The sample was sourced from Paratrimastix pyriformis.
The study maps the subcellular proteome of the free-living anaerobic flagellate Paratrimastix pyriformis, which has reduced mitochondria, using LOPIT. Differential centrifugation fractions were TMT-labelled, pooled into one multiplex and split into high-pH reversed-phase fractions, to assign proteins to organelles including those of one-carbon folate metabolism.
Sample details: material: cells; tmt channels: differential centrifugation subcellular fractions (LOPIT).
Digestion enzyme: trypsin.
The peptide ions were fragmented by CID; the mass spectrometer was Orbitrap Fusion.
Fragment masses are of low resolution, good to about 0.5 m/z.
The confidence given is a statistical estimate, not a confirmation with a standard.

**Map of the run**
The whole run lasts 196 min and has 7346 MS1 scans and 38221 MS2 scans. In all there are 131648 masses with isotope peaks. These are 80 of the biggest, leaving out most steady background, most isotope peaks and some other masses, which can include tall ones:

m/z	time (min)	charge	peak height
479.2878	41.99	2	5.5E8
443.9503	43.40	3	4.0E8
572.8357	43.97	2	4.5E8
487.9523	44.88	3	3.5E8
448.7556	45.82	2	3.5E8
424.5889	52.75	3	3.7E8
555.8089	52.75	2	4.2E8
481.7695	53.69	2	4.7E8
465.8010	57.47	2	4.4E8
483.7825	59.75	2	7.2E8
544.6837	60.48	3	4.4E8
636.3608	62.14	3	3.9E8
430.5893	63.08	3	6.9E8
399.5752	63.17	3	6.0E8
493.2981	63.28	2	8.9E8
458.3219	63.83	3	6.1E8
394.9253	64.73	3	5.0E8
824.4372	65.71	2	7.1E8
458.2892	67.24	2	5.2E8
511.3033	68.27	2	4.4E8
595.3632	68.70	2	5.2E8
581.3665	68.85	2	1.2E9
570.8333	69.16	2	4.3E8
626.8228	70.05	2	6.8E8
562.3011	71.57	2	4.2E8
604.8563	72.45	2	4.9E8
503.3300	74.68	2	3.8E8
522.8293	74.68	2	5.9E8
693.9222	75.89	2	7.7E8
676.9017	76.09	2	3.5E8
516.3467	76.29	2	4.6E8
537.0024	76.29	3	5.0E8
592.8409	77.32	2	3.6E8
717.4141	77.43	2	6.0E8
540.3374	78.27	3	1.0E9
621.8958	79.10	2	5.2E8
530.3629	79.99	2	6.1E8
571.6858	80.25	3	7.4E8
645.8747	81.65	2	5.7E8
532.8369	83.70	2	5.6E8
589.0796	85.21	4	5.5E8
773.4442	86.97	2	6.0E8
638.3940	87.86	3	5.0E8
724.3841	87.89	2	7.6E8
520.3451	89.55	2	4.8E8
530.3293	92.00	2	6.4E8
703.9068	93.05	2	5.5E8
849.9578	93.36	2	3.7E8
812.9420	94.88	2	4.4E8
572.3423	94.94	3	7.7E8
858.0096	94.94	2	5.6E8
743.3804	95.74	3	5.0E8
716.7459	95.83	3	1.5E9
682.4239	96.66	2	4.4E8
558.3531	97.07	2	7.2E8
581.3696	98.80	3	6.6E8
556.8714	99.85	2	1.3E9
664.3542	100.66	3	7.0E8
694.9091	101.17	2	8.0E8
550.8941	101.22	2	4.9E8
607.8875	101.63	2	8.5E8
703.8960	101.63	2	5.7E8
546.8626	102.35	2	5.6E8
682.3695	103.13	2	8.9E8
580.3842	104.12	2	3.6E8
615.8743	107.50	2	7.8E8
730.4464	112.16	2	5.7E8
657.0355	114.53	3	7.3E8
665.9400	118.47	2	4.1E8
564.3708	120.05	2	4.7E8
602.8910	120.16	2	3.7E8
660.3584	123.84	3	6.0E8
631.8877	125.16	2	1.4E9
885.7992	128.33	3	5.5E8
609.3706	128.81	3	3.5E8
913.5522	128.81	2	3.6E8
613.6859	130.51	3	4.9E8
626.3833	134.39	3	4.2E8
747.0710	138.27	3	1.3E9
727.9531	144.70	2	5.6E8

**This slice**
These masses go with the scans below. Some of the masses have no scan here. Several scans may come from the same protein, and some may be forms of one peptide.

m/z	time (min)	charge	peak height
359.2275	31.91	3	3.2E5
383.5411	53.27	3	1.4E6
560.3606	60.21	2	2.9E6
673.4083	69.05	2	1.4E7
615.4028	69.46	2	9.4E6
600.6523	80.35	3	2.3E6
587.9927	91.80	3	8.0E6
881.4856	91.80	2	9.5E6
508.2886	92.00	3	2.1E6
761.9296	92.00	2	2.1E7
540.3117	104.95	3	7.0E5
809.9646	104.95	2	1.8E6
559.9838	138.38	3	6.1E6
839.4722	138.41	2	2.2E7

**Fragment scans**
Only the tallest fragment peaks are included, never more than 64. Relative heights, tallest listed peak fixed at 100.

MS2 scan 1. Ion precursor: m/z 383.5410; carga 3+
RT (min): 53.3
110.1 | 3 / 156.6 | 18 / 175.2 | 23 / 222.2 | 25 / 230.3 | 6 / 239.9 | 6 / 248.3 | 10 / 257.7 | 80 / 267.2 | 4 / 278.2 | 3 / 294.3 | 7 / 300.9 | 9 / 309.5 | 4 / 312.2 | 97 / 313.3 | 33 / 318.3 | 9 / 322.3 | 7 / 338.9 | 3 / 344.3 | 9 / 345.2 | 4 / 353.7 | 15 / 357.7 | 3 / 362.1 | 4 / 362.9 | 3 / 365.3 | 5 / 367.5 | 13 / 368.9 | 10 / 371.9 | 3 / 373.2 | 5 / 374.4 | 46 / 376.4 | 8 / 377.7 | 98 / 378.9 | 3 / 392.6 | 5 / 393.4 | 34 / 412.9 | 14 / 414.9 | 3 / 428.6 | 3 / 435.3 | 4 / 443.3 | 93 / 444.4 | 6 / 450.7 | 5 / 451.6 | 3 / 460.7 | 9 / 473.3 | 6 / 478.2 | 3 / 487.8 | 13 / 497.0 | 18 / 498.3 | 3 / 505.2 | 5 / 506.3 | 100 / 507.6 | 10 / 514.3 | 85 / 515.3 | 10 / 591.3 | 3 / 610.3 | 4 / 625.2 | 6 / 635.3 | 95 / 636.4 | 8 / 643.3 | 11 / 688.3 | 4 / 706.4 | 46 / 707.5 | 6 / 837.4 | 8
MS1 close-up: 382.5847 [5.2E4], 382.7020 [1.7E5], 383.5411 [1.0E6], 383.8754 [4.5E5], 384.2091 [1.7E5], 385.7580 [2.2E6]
Match: (tmt)-YLEAMHR - 99%
Source protein: SPFH/Band 7/PHB domain protein (PAPYR_7212, A0ABQ8UFV8)
Fragment assignments: y1+ +R (175.2) | y2+ +H (312.2) | y2++ (156.6) | y3+ +M (443.3) | y3++ (222.2) | y4+ +A (514.3) | y4++ (257.7) | y5+ +E (643.3) | y5++ (322.3) | b1+ +(tmt)-Y (393.4) | b2+ +L (506.3) | b3+ +E (635.3) | b3++ (318.3) | b4+ +A (706.4) | b4++ (353.7) | b5+ +M (837.4) | b6++ +H (487.8) | a1+ (365.3) | precursor-H2O+++ (377.7) | immonium H (110.1) | y3+ iso1 (444.4) | y4+ iso1 (515.3) | b3+ iso1 (636.4) | b4+ iso1 (707.5)

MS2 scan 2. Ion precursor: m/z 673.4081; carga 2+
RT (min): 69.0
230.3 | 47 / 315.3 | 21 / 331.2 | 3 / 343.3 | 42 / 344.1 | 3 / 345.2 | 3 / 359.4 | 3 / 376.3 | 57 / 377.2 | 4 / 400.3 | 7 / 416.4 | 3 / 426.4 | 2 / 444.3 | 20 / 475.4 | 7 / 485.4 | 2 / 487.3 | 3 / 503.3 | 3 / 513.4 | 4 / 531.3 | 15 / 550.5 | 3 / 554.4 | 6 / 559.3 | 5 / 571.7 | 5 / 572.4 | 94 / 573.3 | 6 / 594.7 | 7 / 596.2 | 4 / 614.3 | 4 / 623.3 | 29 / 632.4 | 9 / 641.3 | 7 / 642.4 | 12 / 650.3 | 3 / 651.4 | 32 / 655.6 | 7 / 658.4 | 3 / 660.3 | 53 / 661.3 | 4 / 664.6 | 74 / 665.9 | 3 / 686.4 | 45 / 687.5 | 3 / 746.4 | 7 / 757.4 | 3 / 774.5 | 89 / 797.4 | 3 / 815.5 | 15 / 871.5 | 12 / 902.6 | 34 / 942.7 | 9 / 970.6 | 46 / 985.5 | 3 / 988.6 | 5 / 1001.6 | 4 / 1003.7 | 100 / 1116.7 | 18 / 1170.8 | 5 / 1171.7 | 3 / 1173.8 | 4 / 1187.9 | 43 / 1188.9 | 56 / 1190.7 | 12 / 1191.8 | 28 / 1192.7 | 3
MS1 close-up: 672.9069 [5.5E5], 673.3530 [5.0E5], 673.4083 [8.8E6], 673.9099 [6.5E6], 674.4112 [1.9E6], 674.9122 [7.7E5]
Match: (tmt)-ITSENPVK(tmt) - 99%
Source protein: SPFH/Band 7/PHB domain protein (PAPYR_7212, A0ABQ8UFV8)
Fragment assignments: y1+ +K(tmt) (376.3) | y2+ +V (475.4) | y3+ +P (572.4) | y4+ +N (686.4) | y5+ +E (815.5) | y6+ +S (902.6) | y7+ +T (1003.7) | b1+ +(tmt)-I (343.3) | b2+ +T (444.3) | b3+ +S (531.3) | b4+ +E (660.3) | b5+ +N (774.5) | b6+ +P (871.5) | b7+ +V (970.6) | y1-NH3+ (359.4) | y3-H2O+ (554.4) | y5-H2O+ (797.4) | y7-H2O+ (985.5) | b2-H2O+ (426.4) | b3-H2O+ (513.4) | b4-H2O+ (642.4) | b5-NH3+ (757.4) | a1+ (315.3) | a2+ (416.4) | a3+ (503.3) | a4+ (632.4) | precursor-H2O++ (664.6) | y1+ iso1 (377.2) | y3+ iso1 (573.3) | b4+ iso1 (661.3) | y4+ iso1 (687.5)

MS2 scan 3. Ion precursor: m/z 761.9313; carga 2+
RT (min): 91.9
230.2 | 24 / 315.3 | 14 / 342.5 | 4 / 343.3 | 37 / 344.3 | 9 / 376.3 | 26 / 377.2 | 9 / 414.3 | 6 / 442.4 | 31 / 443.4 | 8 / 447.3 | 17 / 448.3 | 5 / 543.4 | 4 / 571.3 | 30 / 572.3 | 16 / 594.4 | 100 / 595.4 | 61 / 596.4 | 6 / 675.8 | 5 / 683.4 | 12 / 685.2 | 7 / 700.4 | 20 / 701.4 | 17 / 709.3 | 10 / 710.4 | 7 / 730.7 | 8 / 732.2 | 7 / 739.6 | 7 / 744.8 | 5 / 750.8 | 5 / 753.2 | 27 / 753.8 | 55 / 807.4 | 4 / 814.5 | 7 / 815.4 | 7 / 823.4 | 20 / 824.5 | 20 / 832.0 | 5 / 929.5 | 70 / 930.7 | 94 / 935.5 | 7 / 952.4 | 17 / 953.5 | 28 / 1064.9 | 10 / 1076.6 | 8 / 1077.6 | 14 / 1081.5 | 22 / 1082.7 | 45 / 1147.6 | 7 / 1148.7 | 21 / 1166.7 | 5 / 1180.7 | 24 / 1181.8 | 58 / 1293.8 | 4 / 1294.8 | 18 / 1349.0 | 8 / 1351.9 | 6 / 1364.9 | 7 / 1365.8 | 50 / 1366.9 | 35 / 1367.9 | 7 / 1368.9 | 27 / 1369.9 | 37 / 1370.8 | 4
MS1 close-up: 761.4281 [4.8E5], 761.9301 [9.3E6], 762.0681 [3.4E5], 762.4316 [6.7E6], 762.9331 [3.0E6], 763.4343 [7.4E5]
Match: (tmt)-LVEENDFAK(tmt) - 99%
Source protein: Cation-chloride cotransporter (PAPYR_3333, A0ABQ8US18)
Fragment assignments: y1+ +K(tmt) (376.3) | y2+ +A (447.3) | y3+ +F (594.4) | y4+ +D (709.3) | y5+ +N (823.4) | y6+ +E (952.4) | y7+ +E (1081.5) | y8+ +V (1180.7) | b1+ +(tmt)-L (343.3) | b2+ +V (442.4) | b3+ +E (571.3) | b4+ +E (700.4) | b5+ +N (814.5) | b6+ +D (929.5) | b7+ +F (1076.6) | b8+ +A (1147.6) | y6-NH3+ (935.5) | a1+ (315.3) | a2+ (414.3) | a3+ (543.4) | precursor-H2O++ (753.2) | precursor-NH3++ (753.8) | y1+ iso1 (377.2) | b2+ iso1 (443.4) | y2+ iso1 (448.3)

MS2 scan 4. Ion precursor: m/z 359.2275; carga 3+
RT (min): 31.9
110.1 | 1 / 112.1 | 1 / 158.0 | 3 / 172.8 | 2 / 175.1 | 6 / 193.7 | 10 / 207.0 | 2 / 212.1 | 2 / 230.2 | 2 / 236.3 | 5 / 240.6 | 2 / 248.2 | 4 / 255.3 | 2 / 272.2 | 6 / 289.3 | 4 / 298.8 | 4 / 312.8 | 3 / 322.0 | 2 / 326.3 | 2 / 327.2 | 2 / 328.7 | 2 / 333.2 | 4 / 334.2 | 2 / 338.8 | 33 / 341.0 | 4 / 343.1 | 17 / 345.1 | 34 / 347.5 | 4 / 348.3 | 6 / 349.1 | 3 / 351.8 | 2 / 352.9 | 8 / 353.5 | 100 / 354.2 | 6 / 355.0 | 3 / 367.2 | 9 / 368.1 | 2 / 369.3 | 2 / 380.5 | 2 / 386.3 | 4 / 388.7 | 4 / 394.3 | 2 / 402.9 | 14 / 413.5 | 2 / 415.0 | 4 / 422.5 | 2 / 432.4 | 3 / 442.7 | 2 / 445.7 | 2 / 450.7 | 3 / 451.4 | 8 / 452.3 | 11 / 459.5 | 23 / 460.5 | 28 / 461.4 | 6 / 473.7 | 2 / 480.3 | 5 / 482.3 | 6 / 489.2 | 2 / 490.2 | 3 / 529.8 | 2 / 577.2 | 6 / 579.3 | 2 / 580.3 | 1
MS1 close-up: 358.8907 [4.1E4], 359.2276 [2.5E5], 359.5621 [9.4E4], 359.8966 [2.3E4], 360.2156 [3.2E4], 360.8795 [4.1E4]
Match: (tmt)-RLPHAPR - 99%
Source protein: Cation-chloride cotransporter (PAPYR_3333, A0ABQ8US18)
Fragment assignments: y1+ +R (175.1) | y2+ +P (272.2) | y3+ +A (343.1) | y4+ +H (480.3) | y5+ +P (577.2) | y5++ (289.3) | b1+ +(tmt)-R (386.3) | b1++ (193.7) | b4++ +LPH (367.2) | b5++ +A (402.9) | precursor-H2O+++ (353.5)

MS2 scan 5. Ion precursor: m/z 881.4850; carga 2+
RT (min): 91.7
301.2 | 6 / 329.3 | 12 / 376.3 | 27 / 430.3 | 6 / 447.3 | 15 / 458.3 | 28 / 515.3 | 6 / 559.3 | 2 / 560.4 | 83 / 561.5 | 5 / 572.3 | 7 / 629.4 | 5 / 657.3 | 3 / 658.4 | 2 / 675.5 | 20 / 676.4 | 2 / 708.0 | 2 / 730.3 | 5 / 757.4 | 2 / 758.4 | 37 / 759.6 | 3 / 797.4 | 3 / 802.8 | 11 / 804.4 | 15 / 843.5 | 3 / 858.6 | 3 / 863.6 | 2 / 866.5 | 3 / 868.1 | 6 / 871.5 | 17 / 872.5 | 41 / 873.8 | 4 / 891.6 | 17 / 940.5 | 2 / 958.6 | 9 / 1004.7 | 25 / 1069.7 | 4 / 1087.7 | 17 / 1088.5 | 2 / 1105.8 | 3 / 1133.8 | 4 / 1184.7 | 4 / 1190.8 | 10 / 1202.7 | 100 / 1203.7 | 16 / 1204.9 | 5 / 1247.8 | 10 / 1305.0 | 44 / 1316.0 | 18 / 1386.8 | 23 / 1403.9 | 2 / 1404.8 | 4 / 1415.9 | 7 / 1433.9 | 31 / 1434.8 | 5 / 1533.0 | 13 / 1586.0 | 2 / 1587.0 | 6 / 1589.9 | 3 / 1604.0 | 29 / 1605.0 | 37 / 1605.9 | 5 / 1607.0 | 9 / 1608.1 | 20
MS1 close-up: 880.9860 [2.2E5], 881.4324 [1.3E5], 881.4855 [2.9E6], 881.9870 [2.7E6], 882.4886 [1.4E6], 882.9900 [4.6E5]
Match: (tmt)-VEGGGELSEDLAK(tmt) - 99%
Source protein: SPFH/Band 7/PHB domain protein (PAPYR_7212, A0ABQ8UFV8)
Fragment assignments: y1+ +K(tmt) (376.3) | y2+ +A (447.3) | y3+ +L (560.4) | y4+ +D (675.5) | y5+ +E (804.4) | y6+ +S (891.6) | y7+ +L (1004.7) | y8+ +E (1133.8) | y9+ +G (1190.8) | y10+ +G (1247.8) | y11+ +G (1305.0) | y12+ +E (1433.9) | b1+ +(tmt)-V (329.3) | b2+ +E (458.3) | b3+ +G (515.3) | b4+ +G (572.3) | b5+ +G (629.4) | b6+ +E (758.4) | b7+ +L (871.5) | b8+ +S (958.6) | b9+ +E (1087.7) | b10+ +D (1202.7) | b12+ +LA (1386.8) | y12-H2O+ (1415.9) | b8-H2O+ (940.5) | b9-H2O+ (1069.7) | b10-H2O+ (1184.7) | a1+ (301.2) | a7+ (843.5) | precursor-H2O++ (872.5) | y3+ iso1 (561.5) | y4+ iso1 (676.4) | b6+ iso1 (759.6) | b9+ iso1 (1088.5) | b10+ iso1 (1203.7) | y12+ iso1 (1434.8)

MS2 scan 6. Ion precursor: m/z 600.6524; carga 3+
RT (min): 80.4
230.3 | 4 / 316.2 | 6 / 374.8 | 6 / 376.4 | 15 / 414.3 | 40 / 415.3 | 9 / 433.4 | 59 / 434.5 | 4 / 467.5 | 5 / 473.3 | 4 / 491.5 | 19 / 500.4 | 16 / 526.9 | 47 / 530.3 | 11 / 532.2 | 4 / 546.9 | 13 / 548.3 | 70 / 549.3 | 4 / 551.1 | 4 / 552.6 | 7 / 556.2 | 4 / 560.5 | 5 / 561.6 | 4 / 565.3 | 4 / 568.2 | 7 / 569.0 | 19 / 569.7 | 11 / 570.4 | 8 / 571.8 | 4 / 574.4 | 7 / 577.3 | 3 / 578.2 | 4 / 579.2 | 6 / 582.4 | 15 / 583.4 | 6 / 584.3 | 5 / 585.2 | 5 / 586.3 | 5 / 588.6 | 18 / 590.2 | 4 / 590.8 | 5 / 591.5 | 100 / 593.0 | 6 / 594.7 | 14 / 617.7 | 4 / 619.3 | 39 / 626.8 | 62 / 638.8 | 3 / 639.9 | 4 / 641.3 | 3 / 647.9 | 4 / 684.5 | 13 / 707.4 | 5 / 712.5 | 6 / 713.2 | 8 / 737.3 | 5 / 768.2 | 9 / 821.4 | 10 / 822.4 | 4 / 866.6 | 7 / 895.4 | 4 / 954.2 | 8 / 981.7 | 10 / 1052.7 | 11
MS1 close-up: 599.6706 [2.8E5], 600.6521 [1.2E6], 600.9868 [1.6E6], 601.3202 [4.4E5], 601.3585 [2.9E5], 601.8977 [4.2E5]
Match: (tmt)-LAPPEEDAEADGK(tmt) - 99%
Source protein: Cation-chloride cotransporter (PAPYR_3333, A0ABQ8US18)
Fragment assignments: y1+ +K(tmt) (376.4) | y2+ +G (433.4) | y3+ +D (548.3) | y4+ +A (619.3) | b2+ +(tmt)-LA (414.3) | b6+ (866.6) | b7+ +D (981.7) | b7++ (491.5) | b8+ +A (1052.7) | b8++ (526.9) | b9++ +E (591.5) | b10++ +A (626.8) | b11++ +D (684.5) | b12++ +G (713.2) | y3-H2O+ (530.3) | b9-H2O++ (582.4) | precursor-H2O+++ (594.7) | b2+ iso1 (415.3) | y2+ iso1 (434.5) | y3+ iso1 (549.3)

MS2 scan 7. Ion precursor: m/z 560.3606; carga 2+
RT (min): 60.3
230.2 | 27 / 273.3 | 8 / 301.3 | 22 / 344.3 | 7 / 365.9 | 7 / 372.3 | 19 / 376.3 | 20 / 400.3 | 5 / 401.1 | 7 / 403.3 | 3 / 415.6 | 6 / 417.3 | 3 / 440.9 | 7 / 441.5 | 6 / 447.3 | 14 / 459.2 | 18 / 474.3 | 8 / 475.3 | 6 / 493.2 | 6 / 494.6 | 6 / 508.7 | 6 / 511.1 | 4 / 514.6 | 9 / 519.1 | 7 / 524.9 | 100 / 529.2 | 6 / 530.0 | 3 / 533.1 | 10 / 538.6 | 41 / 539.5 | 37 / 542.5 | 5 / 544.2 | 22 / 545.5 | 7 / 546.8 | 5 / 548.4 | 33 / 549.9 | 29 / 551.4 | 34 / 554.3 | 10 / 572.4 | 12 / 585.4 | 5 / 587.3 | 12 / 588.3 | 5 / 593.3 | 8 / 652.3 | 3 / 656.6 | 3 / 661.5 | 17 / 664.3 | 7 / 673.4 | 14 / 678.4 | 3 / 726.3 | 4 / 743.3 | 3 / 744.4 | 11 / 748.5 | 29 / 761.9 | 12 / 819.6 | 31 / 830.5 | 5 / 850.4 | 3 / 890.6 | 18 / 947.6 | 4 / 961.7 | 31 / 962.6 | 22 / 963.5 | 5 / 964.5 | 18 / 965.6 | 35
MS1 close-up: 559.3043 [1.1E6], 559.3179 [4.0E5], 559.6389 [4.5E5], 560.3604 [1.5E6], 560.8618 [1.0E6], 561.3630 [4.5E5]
Match: (tmt)-AASLTAK(tmt) - 99%
Source protein: Cation-chloride cotransporter (PAPYR_3333, A0ABQ8US18)
Fragment assignments: y1+ +K(tmt) (376.3) | y2+ +A (447.3) | y3+ +T (548.4) | y4+ +L (661.5) | y5+ +S (748.5) | y6+ +A (819.6) | b1+ +(tmt)-A (301.3) | b2+ +A (372.3) | b3+ +S (459.2) | b4+ +L (572.4) | b5+ +T (673.4) | b6+ +A (744.4) | a1+ (273.3) | a2+ (344.3) | precursor-H2O++ (551.4)

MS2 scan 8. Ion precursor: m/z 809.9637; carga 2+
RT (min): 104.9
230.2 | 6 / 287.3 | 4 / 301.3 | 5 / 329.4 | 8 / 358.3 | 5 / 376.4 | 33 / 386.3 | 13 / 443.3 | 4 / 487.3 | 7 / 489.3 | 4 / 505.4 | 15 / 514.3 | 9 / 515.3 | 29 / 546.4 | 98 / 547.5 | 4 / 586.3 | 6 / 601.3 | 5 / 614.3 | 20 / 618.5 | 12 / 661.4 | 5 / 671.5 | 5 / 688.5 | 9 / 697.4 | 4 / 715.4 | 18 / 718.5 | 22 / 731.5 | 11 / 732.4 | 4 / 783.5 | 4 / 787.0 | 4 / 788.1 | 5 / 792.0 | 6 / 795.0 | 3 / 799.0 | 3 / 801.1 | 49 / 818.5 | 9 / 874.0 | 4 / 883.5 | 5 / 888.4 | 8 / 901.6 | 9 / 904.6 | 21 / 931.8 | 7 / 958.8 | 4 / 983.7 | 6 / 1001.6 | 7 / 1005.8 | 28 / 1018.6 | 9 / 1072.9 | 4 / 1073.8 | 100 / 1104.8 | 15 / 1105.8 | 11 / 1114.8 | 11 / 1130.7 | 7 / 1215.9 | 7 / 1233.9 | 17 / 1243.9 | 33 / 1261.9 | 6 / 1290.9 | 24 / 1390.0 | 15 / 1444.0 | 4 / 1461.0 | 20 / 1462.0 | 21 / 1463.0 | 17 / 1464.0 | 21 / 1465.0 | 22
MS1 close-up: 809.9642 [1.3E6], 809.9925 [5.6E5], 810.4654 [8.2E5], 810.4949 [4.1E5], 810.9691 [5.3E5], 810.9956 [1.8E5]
Match: (tmt)-GVEVTWGDGIK(tmt) - 99%
Source protein: Cation-chloride cotransporter (PAPYR_3333, A0ABQ8US18)
Fragment assignments: y1+ +K(tmt) (376.4) | y2+ +I (489.3) | y3+ +G (546.4) | y4+ +D (661.4) | y5+ +G (718.5) | y6+ +W (904.6) | y7+ +T (1005.8) | y8+ +V (1104.8) | y9+ +E (1233.9) | b1+ +(tmt)-G (287.3) | b2+ +V (386.3) | b3+ +E (515.3) | b4+ +V (614.3) | b5+ +T (715.4) | b6+ +W (901.6) | b7+ +G (958.8) | b8+ +D (1073.8) | b9+ +G (1130.7) | b10+ +I (1243.9) | b5-H2O+ (697.4) | b6-H2O+ (883.5) | a3+ (487.3) | a4+ (586.3) | precursor-H2O++ (801.1) | y3+ iso1 (547.5) | y8+ iso1 (1105.8)

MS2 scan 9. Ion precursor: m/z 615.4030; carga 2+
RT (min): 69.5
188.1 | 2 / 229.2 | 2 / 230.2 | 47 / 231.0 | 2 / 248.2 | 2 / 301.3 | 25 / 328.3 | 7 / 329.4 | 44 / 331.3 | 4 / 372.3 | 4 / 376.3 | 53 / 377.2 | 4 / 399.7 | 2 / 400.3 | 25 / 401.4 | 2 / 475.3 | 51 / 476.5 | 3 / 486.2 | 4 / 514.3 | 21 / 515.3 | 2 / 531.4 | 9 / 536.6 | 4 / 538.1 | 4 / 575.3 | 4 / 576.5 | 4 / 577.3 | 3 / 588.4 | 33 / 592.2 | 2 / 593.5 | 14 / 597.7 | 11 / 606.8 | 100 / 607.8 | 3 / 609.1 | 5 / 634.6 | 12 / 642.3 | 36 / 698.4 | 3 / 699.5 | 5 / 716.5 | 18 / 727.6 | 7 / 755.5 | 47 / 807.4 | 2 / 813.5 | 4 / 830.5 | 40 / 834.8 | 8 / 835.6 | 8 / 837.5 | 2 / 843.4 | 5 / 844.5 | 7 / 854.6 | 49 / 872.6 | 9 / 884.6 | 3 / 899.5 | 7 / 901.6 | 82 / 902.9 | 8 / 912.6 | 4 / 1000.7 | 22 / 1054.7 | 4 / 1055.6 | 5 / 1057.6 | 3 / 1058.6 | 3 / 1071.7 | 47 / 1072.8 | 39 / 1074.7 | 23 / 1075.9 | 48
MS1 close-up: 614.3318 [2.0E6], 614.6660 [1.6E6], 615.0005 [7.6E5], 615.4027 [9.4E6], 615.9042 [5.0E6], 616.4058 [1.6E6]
Match: (tmt)-VANQIVK(tmt) - 99%
Source protein: Cation-chloride cotransporter (PAPYR_3333, A0ABQ8US18)
Fragment assignments: y1+ +K(tmt) (376.3) | y2+ +V (475.3) | y3+ +I (588.4) | y4+ +Q (716.5) | y5+ +N (830.5) | y6+ +A (901.6) | b1+ +(tmt)-V (329.4) | b2+ +A (400.3) | b3+ +N (514.3) | b4+ +Q (642.3) | b5+ +I (755.5) | b6+ +V (854.6) | y4-NH3+ (699.5) | y5-NH3+ (813.5) | y6-NH3+ (884.6) | b6-NH3+ (837.5) | a1+ (301.3) | a2+ (372.3) | a5+ (727.6) | precursor-H2O++ (606.8) | y1+ iso1 (377.2) | b2+ iso1 (401.4) | y2+ iso1 (476.5) | b3+ iso1 (515.3)

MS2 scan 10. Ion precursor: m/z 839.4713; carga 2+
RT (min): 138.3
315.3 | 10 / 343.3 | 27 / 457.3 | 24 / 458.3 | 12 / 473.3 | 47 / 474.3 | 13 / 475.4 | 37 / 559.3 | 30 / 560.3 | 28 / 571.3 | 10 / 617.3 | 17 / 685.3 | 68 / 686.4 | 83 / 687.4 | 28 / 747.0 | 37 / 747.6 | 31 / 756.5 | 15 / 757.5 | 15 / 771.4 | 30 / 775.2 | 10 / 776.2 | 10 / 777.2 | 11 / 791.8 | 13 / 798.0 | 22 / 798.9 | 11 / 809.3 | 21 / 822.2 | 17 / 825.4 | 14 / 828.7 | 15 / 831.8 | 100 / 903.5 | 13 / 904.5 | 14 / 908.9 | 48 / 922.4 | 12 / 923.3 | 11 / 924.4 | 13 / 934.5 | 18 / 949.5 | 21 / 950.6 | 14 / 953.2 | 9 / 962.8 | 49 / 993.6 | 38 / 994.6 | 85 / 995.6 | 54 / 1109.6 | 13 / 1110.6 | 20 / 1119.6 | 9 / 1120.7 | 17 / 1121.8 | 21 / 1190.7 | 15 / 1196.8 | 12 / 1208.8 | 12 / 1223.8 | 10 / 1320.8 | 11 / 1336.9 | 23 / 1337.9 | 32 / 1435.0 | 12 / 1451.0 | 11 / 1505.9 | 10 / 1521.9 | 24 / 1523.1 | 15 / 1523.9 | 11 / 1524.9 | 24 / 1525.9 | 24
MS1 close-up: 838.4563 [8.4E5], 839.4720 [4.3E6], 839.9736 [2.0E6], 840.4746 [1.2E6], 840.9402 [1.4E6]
Match: (tmt)-LNLDAFSESIIAR - 90%
Source protein: Cation-chloride cotransporter (PAPYR_3333, A0ABQ8US18)
Fragment assignments: y5+ (559.3) | y7+ +SE (775.2) | y8+ +F (922.4) | y9+ +A (993.6) | b1+ +(tmt)-L (343.3) | b2+ +N (457.3) | b4+ +LD (685.3) | b5+ +A (756.5) | b6+ +F (903.5) | b8+ +SE (1119.6) | y8-H2O+ (904.5) | a1+ (315.3)

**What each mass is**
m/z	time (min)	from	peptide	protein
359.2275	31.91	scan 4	(tmt)-RLPHAPR	Cation-chloride cotransporter (A0ABQ8US18)
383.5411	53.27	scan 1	(tmt)-YLEAMHR	SPFH/Band 7/PHB domain protein (A0ABQ8UFV8)
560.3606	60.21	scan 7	(tmt)-AASLTAK(tmt)	Cation-chloride cotransporter (A0ABQ8US18)
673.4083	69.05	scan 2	(tmt)-ITSENPVK(tmt)	SPFH/Band 7/PHB domain protein (A0ABQ8UFV8)
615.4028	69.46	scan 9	(tmt)-VANQIVK(tmt)	Cation-chloride cotransporter (A0ABQ8US18)
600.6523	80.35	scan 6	(tmt)-LAPPEEDAEADGK(tmt)	Cation-chloride cotransporter (A0ABQ8US18)
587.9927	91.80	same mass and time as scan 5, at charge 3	(tmt)-VEGGGELSEDLAK(tmt)	SPFH/Band 7/PHB domain protein (A0ABQ8UFV8)
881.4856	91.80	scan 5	(tmt)-VEGGGELSEDLAK(tmt)	SPFH/Band 7/PHB domain protein (A0ABQ8UFV8)
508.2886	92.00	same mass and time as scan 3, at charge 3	(tmt)-LVEENDFAK(tmt)	Cation-chloride cotransporter (A0ABQ8US18)
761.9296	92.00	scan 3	(tmt)-LVEENDFAK(tmt)	Cation-chloride cotransporter (A0ABQ8US18)
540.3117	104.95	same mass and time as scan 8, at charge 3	(tmt)-GVEVTWGDGIK(tmt)	Cation-chloride cotransporter (A0ABQ8US18)
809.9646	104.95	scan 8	(tmt)-GVEVTWGDGIK(tmt)	Cation-chloride cotransporter (A0ABQ8US18)
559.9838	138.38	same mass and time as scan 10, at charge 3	(tmt)-LNLDAFSESIIAR	Cation-chloride cotransporter (A0ABQ8US18)
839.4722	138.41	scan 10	(tmt)-LNLDAFSESIIAR	Cation-chloride cotransporter (A0ABQ8US18)

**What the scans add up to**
- Scans 1, 2 and 5: 3 peptides of SPFH/Band 7/PHB domain protein (PAPYR_7212, A0ABQ8UFV8). These scans cover residues 220-232, 308-315 and 322-328 of its 393 residues.
- Scans 3, 4, 6, 7, 8, 9 and 10: 7 peptides of Cation-chloride cotransporter (PAPYR_3333, A0ABQ8US18). These scans cover residues 33-52, 458-468, 523-529, 647-655, 661-673 and 1027-1033 of its 1192 residues.